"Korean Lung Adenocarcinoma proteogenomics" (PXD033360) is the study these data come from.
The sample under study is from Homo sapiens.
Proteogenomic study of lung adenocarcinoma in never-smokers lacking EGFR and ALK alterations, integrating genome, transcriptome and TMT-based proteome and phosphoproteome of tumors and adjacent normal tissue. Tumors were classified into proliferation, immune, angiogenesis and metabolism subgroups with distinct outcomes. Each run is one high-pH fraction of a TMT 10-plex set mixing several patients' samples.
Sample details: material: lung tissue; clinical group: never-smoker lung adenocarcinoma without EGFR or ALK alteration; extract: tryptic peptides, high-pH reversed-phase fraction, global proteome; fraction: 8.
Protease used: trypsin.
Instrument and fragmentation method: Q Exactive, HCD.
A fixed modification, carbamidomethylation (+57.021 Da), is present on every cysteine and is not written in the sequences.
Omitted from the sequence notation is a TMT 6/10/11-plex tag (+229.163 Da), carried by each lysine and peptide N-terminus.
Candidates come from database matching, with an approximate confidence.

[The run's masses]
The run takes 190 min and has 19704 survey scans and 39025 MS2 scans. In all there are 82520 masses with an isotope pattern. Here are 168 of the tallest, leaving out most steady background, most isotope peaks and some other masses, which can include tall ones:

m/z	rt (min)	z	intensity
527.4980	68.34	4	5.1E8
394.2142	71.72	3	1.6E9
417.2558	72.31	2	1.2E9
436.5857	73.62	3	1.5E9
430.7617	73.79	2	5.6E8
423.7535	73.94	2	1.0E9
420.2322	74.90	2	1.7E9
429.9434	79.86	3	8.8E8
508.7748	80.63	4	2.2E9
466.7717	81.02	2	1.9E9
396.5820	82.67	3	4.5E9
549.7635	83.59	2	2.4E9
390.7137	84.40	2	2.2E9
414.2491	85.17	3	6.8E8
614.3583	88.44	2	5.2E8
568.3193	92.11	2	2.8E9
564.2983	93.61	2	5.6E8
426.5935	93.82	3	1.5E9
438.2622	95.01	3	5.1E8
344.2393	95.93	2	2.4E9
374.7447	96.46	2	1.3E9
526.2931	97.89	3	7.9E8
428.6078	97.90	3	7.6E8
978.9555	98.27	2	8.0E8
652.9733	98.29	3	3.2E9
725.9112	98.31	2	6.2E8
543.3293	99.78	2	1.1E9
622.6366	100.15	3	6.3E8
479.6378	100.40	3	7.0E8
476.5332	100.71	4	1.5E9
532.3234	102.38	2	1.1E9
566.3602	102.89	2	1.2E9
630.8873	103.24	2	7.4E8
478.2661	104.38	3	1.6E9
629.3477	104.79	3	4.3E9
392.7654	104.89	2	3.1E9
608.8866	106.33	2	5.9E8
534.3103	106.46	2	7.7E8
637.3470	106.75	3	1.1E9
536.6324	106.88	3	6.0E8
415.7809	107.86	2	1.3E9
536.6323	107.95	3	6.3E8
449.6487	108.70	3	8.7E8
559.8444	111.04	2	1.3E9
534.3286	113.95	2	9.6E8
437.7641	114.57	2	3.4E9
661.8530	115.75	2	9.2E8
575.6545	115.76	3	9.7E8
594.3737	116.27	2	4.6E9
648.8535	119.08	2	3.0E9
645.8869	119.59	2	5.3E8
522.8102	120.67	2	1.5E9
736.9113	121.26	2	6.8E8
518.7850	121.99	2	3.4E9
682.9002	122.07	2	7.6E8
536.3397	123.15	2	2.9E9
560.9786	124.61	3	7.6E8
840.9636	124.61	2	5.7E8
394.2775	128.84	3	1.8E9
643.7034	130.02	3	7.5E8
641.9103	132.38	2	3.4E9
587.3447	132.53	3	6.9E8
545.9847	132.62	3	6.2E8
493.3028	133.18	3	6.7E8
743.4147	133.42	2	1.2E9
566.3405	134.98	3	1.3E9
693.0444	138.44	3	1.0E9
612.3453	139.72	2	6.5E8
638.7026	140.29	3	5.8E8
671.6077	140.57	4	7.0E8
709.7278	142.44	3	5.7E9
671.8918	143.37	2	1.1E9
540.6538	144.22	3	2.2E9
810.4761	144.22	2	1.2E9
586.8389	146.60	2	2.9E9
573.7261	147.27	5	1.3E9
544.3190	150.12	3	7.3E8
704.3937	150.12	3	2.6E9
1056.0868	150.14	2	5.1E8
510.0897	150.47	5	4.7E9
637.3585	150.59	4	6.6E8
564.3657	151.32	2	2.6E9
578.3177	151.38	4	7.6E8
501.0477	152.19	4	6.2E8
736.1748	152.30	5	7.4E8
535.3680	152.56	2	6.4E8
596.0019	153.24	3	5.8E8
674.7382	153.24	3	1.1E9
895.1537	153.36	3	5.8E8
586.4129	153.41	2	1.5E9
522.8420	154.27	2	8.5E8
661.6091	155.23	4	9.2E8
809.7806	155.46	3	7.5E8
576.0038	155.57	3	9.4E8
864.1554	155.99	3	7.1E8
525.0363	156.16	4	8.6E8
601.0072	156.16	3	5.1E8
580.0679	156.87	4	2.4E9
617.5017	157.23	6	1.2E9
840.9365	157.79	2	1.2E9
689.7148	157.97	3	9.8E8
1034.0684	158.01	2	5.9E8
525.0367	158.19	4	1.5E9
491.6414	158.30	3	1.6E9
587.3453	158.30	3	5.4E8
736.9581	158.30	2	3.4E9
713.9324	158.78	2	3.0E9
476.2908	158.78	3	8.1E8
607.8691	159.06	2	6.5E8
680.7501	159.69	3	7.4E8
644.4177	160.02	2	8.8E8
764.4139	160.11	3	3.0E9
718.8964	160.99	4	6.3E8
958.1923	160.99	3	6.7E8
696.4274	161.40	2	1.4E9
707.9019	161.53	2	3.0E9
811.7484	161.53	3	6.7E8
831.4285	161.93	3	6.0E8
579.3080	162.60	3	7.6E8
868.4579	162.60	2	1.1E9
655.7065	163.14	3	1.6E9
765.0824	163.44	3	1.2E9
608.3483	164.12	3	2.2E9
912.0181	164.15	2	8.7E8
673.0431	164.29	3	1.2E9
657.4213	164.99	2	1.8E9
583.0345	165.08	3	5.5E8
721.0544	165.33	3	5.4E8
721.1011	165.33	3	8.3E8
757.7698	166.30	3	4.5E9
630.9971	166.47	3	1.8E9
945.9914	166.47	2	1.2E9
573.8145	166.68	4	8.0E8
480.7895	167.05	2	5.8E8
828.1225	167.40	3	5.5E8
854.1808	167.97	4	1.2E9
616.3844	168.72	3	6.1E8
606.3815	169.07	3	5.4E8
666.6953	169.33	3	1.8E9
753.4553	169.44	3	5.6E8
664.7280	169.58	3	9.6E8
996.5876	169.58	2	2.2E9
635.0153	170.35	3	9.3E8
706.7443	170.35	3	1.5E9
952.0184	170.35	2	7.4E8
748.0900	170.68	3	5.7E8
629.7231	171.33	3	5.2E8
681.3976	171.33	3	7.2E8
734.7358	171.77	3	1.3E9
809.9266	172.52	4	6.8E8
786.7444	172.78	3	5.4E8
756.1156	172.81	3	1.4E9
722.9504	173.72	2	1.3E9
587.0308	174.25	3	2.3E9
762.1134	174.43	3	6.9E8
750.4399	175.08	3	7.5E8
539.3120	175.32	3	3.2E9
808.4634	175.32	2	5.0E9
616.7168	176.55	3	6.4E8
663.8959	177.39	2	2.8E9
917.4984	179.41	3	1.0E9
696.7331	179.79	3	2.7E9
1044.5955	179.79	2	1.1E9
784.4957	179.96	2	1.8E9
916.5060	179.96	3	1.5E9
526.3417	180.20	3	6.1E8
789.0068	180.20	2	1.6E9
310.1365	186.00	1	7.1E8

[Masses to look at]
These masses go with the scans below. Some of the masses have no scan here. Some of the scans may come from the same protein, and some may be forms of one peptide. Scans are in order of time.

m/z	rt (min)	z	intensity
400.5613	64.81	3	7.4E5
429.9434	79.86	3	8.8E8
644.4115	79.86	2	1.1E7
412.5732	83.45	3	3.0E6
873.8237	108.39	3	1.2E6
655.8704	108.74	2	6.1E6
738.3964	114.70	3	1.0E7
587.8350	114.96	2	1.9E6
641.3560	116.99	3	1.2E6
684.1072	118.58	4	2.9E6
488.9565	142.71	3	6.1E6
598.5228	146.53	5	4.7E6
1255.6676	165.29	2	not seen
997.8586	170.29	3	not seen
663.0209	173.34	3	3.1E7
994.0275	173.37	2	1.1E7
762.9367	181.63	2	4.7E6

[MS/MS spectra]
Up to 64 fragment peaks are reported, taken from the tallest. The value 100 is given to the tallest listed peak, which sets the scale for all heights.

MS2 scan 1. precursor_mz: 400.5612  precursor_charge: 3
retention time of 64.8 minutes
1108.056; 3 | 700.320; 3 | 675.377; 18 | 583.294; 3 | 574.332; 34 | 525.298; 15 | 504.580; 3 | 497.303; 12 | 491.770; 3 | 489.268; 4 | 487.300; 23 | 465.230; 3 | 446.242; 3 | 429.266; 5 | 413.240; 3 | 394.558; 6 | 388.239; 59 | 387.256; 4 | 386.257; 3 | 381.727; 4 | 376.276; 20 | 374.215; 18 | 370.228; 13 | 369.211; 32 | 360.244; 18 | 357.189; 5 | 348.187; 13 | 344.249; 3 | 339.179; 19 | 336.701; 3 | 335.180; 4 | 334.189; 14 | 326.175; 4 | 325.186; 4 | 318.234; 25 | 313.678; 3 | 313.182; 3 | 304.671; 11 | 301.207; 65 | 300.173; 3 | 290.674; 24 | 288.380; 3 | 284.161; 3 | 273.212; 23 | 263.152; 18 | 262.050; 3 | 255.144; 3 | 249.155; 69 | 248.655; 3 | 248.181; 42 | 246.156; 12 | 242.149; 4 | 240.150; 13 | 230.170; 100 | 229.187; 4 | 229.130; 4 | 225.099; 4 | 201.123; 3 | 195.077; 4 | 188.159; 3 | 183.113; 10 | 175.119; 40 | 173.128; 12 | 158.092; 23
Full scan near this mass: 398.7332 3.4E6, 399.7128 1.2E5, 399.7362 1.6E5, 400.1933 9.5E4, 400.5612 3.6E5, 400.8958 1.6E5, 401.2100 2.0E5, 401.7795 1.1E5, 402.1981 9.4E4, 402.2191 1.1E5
Peptide: ASHTSLQAR [0.99]
Protein: Coiled-coil domain-containing protein 93 (CCDC93, Q567U6)
Labelled peaks:
175.119: y1
246.156: y2
374.215: y3
487.300: y4
574.332: y5
675.377: y6
301.207: b1
388.239: b2
525.298: b3
263.152: b3++
313.678: b4++
357.189: b5++
158.092: y1-NH3
229.130: y2-NH3
370.228: b2-H2O
304.671: b4-H2O++
348.187: b5-H2O++
273.212: a1
360.244: a2
497.303: a3
394.558: p-H2O+++
173.128: internal SL-CO
183.113: internal SL-H2O
201.123: internal SL
225.099: internal SH
242.149: internal LQ
230.170: cleaved tag

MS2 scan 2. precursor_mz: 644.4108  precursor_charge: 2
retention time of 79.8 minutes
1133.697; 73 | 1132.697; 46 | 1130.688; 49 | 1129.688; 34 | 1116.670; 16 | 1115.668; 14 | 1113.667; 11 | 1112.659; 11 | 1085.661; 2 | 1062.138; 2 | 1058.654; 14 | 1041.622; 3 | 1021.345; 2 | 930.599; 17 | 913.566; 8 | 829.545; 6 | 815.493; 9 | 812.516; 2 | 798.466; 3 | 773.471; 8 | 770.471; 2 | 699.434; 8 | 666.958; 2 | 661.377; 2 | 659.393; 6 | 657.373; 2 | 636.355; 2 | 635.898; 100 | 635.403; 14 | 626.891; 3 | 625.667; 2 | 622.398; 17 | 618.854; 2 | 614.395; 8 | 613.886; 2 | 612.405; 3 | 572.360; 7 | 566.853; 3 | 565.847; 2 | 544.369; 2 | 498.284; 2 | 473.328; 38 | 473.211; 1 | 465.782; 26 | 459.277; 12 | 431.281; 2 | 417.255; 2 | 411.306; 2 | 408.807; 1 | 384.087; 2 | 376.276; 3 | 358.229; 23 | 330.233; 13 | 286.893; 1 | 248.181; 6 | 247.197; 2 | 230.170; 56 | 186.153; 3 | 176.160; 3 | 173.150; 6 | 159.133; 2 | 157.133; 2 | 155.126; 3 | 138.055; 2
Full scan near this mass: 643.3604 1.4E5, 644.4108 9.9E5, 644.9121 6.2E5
Peptide: QTISRPK [0.99]
Protein: Immunoglobulin heavy constant mu (IGHM, P01871) (or a close relative)
Labelled peaks:
376.276: y1
473.328: y2
829.545: y5
930.599: y6
358.229: b1
459.277: b2
572.360: b3
659.393: b4
815.493: b5
612.405: y3-NH3
699.434: y4-NH3
812.516: y5-NH3
913.566: y6-NH3
798.466: b5-NH3
330.233: a1
431.281: a2
544.369: a3
635.403: p-H2O++
635.898: p-NH3++
230.170: cleaved tag

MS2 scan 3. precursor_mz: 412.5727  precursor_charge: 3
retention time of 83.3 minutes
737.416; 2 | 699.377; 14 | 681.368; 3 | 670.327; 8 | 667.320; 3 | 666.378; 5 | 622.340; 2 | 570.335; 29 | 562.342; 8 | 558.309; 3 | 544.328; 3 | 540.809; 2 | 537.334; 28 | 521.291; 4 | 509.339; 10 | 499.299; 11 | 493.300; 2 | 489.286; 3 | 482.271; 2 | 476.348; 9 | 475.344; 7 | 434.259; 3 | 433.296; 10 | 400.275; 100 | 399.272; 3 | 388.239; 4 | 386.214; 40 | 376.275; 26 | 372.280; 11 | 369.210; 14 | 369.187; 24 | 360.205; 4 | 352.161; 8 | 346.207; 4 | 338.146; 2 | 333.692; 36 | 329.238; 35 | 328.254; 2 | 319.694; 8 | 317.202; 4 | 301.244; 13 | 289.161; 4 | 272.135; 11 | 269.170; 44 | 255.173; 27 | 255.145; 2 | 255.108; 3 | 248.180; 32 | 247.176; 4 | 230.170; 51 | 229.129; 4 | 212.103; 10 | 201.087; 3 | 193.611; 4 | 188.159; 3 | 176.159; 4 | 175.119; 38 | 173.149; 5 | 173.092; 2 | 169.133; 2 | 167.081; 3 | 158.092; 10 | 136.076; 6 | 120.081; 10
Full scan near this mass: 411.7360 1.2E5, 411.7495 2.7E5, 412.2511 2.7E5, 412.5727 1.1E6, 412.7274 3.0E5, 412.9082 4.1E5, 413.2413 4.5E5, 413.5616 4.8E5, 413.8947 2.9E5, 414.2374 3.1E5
Peptide: VAHEALPNR [0.99]
Protein: Immunoglobulin heavy constant mu (IGHM, P01871) (or a close relative)
Labelled peaks:
175.119: y1
289.161: y2
386.214: y3
193.611: y3++
499.299: y4
570.335: y5
699.377: y6
329.238: b1
400.275: b2
537.334: b3
269.170: b3++
666.378: b4
333.692: b4++
737.416: b5
369.210: b5++
158.092: y1-NH3
272.135: y2-NH3
369.187: y3-NH3
482.271: y4-NH3
681.368: y6-H2O
360.205: b5-H2O++
301.244: a1
372.280: a2
509.339: a3
173.092: internal EA-CO
201.087: internal EA
212.103: internal PN
338.146: internal AHE
230.170: cleaved tag

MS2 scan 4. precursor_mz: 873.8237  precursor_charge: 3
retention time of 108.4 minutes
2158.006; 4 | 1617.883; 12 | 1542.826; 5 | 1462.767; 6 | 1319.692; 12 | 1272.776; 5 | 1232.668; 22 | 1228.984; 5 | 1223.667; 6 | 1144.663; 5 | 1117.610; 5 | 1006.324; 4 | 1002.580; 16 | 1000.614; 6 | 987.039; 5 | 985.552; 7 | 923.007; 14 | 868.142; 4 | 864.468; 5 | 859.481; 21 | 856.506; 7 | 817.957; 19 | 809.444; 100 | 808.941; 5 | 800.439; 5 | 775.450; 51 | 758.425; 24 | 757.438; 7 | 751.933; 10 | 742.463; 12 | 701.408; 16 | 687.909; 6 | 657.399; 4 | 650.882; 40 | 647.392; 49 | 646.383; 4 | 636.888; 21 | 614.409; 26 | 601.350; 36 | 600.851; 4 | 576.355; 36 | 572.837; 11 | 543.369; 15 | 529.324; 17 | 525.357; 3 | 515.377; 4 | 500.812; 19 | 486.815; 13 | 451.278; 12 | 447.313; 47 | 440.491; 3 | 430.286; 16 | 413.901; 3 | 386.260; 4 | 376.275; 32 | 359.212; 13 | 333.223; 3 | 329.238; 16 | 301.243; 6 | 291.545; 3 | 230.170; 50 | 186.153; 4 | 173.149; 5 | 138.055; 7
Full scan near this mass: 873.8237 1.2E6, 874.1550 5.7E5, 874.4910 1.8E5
Peptide: EGKQVGSGVTTDQVQAEAK [0.99]
Protein: Immunoglobulin heavy constant mu (IGHM, P01871) (or a close relative)
Labelled peaks:
376.275: y1
447.313: y2
576.355: y3
647.392: y4
775.450: y5
1002.580: y7
1117.610: y8
1319.692: y10
359.212: b1
451.278: b4++
1000.614: b5
500.812: b5++
529.324: b6++
1144.663: b7
572.837: b7++
601.350: b8++
650.882: b9++
701.408: b10++
751.933: b11++
1617.883: b12
809.444: b12++
923.007: b14++
987.039: b15++
430.286: y2-NH3
757.438: y5-H2O
758.425: y5-NH3
856.506: y6-H2O
985.552: y7-NH3
800.439: b12-H2O++
864.468: b13-H2O++
868.142: p-NH3+++
230.170: cleaved tag

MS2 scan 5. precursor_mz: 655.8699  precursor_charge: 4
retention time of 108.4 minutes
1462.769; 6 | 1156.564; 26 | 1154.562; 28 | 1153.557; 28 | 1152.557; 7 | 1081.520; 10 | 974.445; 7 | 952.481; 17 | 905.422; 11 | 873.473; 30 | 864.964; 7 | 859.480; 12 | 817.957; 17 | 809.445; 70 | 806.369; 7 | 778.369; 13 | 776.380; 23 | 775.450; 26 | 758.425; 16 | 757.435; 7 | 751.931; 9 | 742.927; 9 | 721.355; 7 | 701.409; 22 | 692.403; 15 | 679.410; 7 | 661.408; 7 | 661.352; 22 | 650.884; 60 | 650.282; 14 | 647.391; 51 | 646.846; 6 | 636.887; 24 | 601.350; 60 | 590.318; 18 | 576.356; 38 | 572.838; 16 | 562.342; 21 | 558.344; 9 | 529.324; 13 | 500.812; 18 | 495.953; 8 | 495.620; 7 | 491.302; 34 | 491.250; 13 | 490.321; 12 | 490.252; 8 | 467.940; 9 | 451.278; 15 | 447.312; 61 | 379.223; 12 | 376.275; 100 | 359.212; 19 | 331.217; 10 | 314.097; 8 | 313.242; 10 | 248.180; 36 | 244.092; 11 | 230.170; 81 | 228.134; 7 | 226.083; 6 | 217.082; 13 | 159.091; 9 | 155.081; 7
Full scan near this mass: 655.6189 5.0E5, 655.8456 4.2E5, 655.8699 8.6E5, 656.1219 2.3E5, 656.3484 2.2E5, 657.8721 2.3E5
Peptide: EGKQVGSGVTTDQVQAEAK at M+1 [0.99]
Protein: Immunoglobulin heavy constant mu (IGHM, P01871) (or a close relative)
Labelled peaks:
376.275: y1
447.312: y2
576.356: y3
647.391: y4
775.450: y5
359.212: b1
451.278: b4++
500.812: b5++
529.324: b6++
572.838: b7++
601.350: b8++
650.884: b9++
701.409: b10++
751.931: b11++
809.445: b12++
873.473: b13++
558.344: y3-H2O
757.435: y5-H2O
758.425: y5-NH3
379.223: y5-H2O++
692.403: b10-H2O++
742.927: b11-H2O++
864.964: b13-NH3++
331.217: a1
217.082: internal TD
228.134: internal QV
244.092: internal DQ
230.170: cleaved tag

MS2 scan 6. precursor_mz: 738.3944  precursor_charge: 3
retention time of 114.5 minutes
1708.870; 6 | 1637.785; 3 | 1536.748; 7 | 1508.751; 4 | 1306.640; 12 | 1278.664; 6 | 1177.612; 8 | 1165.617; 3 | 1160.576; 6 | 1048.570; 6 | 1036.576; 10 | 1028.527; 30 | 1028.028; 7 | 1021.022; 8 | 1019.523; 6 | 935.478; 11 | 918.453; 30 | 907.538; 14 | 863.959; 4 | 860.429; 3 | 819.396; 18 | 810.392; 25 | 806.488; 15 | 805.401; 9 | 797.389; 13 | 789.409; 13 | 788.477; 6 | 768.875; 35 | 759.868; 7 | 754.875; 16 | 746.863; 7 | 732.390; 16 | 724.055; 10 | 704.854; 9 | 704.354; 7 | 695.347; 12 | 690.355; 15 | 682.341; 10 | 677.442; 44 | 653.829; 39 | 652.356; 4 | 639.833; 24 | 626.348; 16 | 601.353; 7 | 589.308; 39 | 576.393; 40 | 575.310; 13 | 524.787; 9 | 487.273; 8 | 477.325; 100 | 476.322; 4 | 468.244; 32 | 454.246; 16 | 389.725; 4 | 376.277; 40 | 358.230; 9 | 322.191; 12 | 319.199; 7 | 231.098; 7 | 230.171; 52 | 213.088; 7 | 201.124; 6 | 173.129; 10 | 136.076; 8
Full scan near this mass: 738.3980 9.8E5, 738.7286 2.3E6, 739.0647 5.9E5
Peptide: QERYEIEETETVTK [0.99]
Protein: Caldesmon (CALD1, Q05682)
Labelled peaks:
376.277: y1
477.325: y2
576.393: y3
677.442: y4
806.488: y5
907.538: y6
1036.576: y7
1165.617: y8
863.959: y12++
358.230: b1
487.273: b2
322.191: b3++
935.478: b5
468.244: b5++
1048.570: b6
524.787: b6++
1177.612: b7
589.308: b7++
1306.640: b8
653.829: b8++
704.354: b9++
1536.748: b10
768.875: b10++
1637.785: b11
819.396: b11++
788.477: y5-H2O
626.348: b3-NH3
789.409: b4-NH3
918.453: b5-NH3
1160.576: b7-NH3
695.347: b9-H2O++
759.868: b10-H2O++
810.392: b11-H2O++
1278.664: a8
1508.751: a10
732.390: p-H2O+++
173.129: internal TV-CO
201.124: internal TV
213.088: internal ET-H2O
231.098: internal ET
136.076: Y immonium
230.171: cleaved tag
704.854: b9++ M+1

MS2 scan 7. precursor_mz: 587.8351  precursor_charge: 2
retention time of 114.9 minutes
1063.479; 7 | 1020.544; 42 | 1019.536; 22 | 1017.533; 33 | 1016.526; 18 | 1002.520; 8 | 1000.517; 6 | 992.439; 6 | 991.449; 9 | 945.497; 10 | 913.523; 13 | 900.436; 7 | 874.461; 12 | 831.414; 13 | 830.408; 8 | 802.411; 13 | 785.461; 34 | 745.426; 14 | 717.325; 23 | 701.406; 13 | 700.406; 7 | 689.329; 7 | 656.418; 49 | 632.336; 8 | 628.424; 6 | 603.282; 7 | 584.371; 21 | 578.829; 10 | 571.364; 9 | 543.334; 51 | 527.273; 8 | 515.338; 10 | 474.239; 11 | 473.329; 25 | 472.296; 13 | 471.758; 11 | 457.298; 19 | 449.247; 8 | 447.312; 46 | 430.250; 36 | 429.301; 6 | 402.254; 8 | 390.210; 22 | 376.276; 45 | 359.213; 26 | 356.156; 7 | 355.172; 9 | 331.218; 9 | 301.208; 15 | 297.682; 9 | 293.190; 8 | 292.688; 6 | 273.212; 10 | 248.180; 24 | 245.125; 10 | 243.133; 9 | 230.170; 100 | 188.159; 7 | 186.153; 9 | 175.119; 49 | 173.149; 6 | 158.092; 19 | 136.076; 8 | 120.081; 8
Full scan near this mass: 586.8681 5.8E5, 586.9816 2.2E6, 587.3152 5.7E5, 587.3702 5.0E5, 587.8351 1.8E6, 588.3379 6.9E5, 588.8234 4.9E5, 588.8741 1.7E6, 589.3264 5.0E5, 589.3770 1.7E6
Peptide: AELLEQSR [0.99]
Protein: NEDD4-binding protein 1 (N4BP1, O75113)
Labelled peaks:
175.119: y1
390.210: y3
632.336: y5
745.426: y6
874.461: y7
301.208: b1
430.250: b2
543.334: b3
656.418: b4
785.461: b5
913.523: b6
158.092: y1-NH3
245.125: y2-NH3
273.212: a1
402.254: a2
515.338: a3
628.424: a4
578.829: p-H2O++
230.170: cleaved tag

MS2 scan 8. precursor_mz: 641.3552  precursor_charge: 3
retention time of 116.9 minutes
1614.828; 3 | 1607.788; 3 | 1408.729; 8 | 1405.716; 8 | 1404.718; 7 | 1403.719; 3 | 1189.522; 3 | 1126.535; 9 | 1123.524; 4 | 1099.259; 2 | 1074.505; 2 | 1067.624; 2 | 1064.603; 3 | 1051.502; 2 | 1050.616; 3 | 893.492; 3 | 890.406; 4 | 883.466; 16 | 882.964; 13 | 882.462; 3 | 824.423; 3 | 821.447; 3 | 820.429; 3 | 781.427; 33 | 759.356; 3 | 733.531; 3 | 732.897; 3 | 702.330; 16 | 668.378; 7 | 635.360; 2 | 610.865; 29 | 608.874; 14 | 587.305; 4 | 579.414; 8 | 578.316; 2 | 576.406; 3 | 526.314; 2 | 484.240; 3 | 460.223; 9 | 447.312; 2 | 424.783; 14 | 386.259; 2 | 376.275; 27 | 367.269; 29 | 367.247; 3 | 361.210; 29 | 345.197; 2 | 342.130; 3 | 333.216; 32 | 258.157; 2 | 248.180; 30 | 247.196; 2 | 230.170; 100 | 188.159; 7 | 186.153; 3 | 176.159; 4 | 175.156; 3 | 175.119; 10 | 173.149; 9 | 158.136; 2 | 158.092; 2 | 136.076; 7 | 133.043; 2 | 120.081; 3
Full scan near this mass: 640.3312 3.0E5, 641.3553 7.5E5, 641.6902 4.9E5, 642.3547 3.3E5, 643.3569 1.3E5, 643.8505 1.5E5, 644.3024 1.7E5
Peptide: MPEDGLSDDKK [0.99]
Protein: Caldesmon (CALD1, Q05682)
Labelled peaks:
376.275: y1
733.531: y2
367.269: y2++
424.783: y3++
1050.616: y5
610.865: y7++
668.378: y8++
732.897: y9++
781.427: y10++
361.210: b1
587.305: b3
702.330: b4
759.356: b5
1074.505: b8
1189.522: b9
333.216: a1
342.130: internal PED
230.170: cleaved tag

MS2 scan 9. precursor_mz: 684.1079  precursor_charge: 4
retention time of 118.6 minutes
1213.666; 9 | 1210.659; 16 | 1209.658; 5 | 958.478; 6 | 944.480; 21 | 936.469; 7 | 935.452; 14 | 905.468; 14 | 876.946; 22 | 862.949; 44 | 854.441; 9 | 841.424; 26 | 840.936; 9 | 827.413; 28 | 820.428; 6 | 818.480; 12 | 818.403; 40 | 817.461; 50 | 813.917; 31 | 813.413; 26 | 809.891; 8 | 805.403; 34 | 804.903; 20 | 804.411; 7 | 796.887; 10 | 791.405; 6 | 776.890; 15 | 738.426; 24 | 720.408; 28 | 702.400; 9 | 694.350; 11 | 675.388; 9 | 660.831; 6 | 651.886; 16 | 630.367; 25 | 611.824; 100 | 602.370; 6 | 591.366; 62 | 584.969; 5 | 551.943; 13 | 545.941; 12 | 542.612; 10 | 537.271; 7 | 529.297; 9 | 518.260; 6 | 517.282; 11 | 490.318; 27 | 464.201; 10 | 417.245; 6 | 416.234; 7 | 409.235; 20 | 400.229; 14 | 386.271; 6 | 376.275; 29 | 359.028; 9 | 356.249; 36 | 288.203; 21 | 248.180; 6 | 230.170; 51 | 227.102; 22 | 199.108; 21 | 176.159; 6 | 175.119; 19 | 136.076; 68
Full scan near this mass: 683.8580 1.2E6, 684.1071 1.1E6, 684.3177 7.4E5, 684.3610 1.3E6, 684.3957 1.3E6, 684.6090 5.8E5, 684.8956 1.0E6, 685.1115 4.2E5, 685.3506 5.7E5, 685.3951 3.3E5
Peptide: RFQEDREFSAGTVYPETNK at M+1 [0.99]
Protein: NEDD4-binding protein 1 (N4BP1, O75113)
Labelled peaks:
376.275: y1
490.318: y2
591.366: y3
720.408: y4
817.461: y5
409.235: y5++
386.271: b1
905.468: b5
776.890: b11++
518.260: b11+++
827.413: b12++
551.943: b12+++
876.946: b13++
584.969: b13+++
958.478: b14++
702.400: y4-H2O
400.229: y5-H2O++
660.831: b8-NH3++
818.403: b12-H2O++
136.076: Y immonium
230.170: cleaved tag

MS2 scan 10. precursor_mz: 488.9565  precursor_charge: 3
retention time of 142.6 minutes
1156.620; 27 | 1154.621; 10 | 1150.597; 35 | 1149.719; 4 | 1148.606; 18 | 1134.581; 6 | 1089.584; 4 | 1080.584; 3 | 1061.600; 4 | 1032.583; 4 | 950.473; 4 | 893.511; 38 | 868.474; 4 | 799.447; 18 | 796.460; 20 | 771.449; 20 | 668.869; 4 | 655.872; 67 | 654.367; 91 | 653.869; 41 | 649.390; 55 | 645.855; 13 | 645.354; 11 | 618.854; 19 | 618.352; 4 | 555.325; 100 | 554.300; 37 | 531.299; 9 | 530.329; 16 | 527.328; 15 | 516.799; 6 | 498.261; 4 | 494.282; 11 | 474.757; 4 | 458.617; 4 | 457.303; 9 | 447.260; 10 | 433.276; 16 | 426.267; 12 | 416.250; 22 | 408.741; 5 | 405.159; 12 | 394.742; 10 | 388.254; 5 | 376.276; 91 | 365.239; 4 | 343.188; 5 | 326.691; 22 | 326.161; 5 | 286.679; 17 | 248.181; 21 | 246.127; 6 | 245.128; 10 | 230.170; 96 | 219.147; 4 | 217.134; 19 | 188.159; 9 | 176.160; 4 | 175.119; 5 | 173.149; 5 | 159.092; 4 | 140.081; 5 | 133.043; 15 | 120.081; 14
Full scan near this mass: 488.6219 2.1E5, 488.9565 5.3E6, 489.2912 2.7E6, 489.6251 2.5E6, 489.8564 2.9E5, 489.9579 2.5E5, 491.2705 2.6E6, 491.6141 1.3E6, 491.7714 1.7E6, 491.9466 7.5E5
Peptide: WRPFCLK [0.98]
Protein: Protein PBDC1 (PBDC1, Q9BVG4)
Labelled peaks:
376.276: y1
649.390: y3
796.460: y4
893.511: y5
447.260: y5++
416.250: b1
286.679: b2++
408.741: b4++
1089.584: b6
1032.583: y6-NH3
516.799: y6-NH3++
555.325: b2-NH3
326.691: b3-NH3++
799.447: b4-NH3
388.254: a1
405.159: internal PFC
120.081: F immonium
133.043: C(cam) immonium
159.092: W immonium
230.170: cleaved tag

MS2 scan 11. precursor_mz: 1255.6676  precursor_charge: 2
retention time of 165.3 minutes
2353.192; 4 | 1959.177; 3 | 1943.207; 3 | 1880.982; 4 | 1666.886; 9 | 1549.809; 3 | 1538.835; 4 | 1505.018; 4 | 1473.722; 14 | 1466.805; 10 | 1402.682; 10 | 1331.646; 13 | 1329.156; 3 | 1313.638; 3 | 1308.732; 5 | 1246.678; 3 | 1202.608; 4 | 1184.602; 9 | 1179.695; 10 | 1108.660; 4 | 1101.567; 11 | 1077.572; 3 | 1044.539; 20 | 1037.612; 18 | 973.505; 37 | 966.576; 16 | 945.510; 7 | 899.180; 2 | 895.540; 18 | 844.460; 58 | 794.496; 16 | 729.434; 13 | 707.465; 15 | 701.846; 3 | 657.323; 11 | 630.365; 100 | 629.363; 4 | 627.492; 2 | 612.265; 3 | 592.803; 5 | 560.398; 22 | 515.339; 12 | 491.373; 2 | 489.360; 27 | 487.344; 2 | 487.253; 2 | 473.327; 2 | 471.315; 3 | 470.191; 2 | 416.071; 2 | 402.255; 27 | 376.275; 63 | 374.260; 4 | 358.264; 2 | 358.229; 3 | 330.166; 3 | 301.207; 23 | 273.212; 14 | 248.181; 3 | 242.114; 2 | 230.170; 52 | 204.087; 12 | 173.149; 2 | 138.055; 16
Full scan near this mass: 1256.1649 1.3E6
Peptide: ATLDVDEAGTEAAAATSFAIK [0.99]
Protein: Kallistatin (SERPINA4, P29622)
Labelled peaks:
376.275: y1
489.360: y2
560.398: y3
707.465: y4
794.496: y5
895.540: y6
966.576: y7
1037.612: y8
1108.660: y9
1179.695: y10
1308.732: y11
1466.805: y13
1666.886: y15
1880.982: y17
301.207: b1
402.255: b2
515.339: b3
630.365: b4
729.434: b5
844.460: b6
973.505: b7
1044.539: b8
1101.567: b9
1202.608: b10
1331.646: b11
1402.682: b12
1473.722: b13
358.264: y1-H2O
1184.602: b10-H2O
1313.638: b11-H2O
273.212: a1
374.260: a2
487.344: a3
945.510: a7
1246.678: p-H2O++
330.166: internal TLD
230.170: cleaved tag

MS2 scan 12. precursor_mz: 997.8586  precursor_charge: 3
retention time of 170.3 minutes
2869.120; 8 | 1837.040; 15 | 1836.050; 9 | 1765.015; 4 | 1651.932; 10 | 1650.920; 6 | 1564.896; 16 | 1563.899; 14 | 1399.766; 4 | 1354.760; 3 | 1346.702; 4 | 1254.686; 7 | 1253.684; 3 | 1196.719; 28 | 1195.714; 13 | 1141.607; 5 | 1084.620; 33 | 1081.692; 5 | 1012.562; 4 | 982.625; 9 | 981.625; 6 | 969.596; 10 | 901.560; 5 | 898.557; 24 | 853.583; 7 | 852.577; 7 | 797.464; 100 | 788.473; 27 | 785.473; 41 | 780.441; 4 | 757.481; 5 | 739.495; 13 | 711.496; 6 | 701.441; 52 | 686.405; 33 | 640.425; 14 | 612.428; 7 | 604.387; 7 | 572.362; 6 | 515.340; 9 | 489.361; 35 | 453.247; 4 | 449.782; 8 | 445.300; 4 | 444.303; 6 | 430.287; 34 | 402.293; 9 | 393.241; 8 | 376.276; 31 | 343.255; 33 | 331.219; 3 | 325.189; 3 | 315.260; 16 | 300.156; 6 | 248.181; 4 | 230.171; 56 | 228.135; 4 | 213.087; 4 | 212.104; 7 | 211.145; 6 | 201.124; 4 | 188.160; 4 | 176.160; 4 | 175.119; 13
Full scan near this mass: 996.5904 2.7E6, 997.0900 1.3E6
Peptide: TLAGNVIADLSDSSADSENLSPDIK at M+1 [0.99]
Protein: NEDD4-binding protein 1 (N4BP1, O75113)
Labelled peaks:
376.276: y1
489.361: y2
604.387: y3
701.441: y4
788.473: y5
901.560: y6
1346.702: y10
331.219: b1
444.303: b2
515.340: b3
572.362: b4
686.405: b5
785.473: b6
898.557: b7
969.596: b8
1084.620: b9
1399.766: b12
757.481: a6
300.156: internal IAD
230.171: cleaved tag

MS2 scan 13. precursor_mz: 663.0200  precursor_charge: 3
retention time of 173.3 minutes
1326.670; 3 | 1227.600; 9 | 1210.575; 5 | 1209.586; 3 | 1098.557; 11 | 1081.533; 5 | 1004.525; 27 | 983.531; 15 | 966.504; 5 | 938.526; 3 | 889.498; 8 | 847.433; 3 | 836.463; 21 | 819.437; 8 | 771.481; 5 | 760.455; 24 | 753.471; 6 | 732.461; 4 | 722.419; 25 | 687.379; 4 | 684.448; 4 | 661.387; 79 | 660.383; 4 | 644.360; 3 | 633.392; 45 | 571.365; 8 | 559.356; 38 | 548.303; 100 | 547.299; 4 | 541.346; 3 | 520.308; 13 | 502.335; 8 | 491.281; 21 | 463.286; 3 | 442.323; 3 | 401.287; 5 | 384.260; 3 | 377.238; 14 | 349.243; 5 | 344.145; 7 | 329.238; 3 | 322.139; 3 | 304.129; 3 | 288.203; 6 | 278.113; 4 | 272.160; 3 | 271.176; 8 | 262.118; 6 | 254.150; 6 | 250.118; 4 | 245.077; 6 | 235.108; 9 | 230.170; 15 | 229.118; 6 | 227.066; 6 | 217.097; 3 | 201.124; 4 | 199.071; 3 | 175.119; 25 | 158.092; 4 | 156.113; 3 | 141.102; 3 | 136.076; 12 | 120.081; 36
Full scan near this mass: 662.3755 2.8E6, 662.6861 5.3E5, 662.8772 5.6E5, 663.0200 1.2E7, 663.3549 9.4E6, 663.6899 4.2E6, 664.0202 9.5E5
Peptide: FNGIVEDFNYGTLLR [0.99]
Protein: Protein PBDC1 (PBDC1, Q9BVG4)
Labelled peaks:
175.119: y1
288.203: y2
401.287: y3
502.335: y4
559.356: y5
722.419: y6
836.463: y7
983.531: y8
1098.557: y9
1227.600: y10
1326.670: y11
377.238: b1
491.281: b2
548.303: b3
661.387: b4
760.455: b5
889.498: b6
1004.525: b7
158.092: y1-NH3
271.176: y2-NH3
384.260: y3-NH3
541.346: y5-H2O
819.437: y7-NH3
966.504: y8-NH3
1081.533: y9-NH3
1209.586: y10-H2O
1210.575: y10-NH3
644.360: b4-NH3
349.243: a1
463.286: a2
520.308: a3
633.392: a4
732.461: a5
201.124: internal VE-CO
227.066: internal ED-H2O
229.118: internal VE
245.077: internal ED
250.118: internal NY-CO
254.150: internal GTL-H2O
262.118: internal FN
272.160: internal GTL
278.113: internal NY
304.129: internal YGT-H2O
322.139: internal YGT
344.145: internal VED
120.081: F immonium
136.076: Y immonium
230.170: cleaved tag

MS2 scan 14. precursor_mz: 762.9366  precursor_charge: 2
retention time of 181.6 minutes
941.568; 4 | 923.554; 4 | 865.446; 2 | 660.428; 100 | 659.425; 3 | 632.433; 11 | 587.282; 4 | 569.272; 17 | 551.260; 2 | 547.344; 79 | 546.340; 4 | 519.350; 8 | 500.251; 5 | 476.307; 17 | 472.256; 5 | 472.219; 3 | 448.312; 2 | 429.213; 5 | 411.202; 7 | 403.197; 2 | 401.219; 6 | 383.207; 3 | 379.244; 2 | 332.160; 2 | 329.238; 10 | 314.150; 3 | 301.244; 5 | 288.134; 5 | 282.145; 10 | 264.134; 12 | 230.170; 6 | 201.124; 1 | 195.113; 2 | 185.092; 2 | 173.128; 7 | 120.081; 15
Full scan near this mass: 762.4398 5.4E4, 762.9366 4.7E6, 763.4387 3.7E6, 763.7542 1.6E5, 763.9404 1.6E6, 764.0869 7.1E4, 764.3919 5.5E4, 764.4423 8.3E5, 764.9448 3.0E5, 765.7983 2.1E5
Peptide: VFAIPPSFASIF [0.80]
Protein: Immunoglobulin heavy constant mu (IGHM, P01871) (or a close relative), if the peptide is right
Labelled peaks:
865.446: y8
329.238: b1
476.307: b2
547.344: b3
660.428: b4
941.568: b7
923.554: b7-H2O
301.244: a1
448.312: a2
519.350: a3
632.433: a4
173.128: internal SI-CO
185.092: internal PS
195.113: internal PP
201.124: internal SI
264.134: internal PPS-H2O
282.145: internal PPS
314.150: internal PSF-H2O
332.160: internal PSF
403.197: internal PSFA
429.213: internal PPSF
500.251: internal PPSFA
587.282: internal PPSFAS
120.081: F immonium
230.170: cleaved tag

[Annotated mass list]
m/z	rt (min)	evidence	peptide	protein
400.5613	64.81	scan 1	ASHTSLQAR	CCDC93
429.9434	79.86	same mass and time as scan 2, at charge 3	QTISRPK	IGHM (or a close relative)
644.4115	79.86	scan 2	QTISRPK	IGHM (or a close relative)
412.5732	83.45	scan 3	VAHEALPNR	IGHM (or a close relative)
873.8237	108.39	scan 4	EGKQVGSGVTTDQVQAEAK	IGHM (or a close relative)
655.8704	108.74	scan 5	EGKQVGSGVTTDQVQAEAK at M+1	IGHM (or a close relative)
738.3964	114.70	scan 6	QERYEIEETETVTK	CALD1
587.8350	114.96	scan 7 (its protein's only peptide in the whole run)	AELLEQSR	N4BP1 (rests on one peptide)
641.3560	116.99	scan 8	MPEDGLSDDKK	CALD1
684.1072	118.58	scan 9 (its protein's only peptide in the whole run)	RFQEDREFSAGTVYPETNK at M+1	N4BP1 (rests on one peptide)
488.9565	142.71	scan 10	WRPFCLK	PBDC1
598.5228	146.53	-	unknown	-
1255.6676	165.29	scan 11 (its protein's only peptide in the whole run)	ATLDVDEAGTEAAAATSFAIK	SERPINA4 (rests on one peptide)
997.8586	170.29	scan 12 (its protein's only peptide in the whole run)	TLAGNVIADLSDSSADSENLSPDIK at M+1	N4BP1 (rests on one peptide)
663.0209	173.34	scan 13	FNGIVEDFNYGTLLR	PBDC1
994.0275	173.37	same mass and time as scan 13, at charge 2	FNGIVEDFNYGTLLR	PBDC1
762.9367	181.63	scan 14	VFAIPPSFASIF (uncertain)	IGHM (or a close relative), if the peptide is right

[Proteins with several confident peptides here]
- Scans 2, 3, 4 and 5: 3 peptides of Immunoglobulin heavy constant mu (IGHM, P01871). These scans cover residues 151-169, 316-322 and 415-423 of its 474 residues. Each could also come from a close relative. Scan 14 may belong here too.
- Scans 6 and 8: 2 peptides of Caldesmon (CALD1, Q05682). These scans cover residues 157-170 and 622-632 of its 793 residues.
- Scans 7, 9 and 12: 3 peptides of NEDD4-binding protein 1 (N4BP1, O75113). These scans cover residues 17-24, 315-339 and 390-408 of its 896 residues.
- Scans 10 and 13: 2 peptides of Protein PBDC1 (PBDC1, Q9BVG4). These scans cover residues 101-122 of its 233 residues.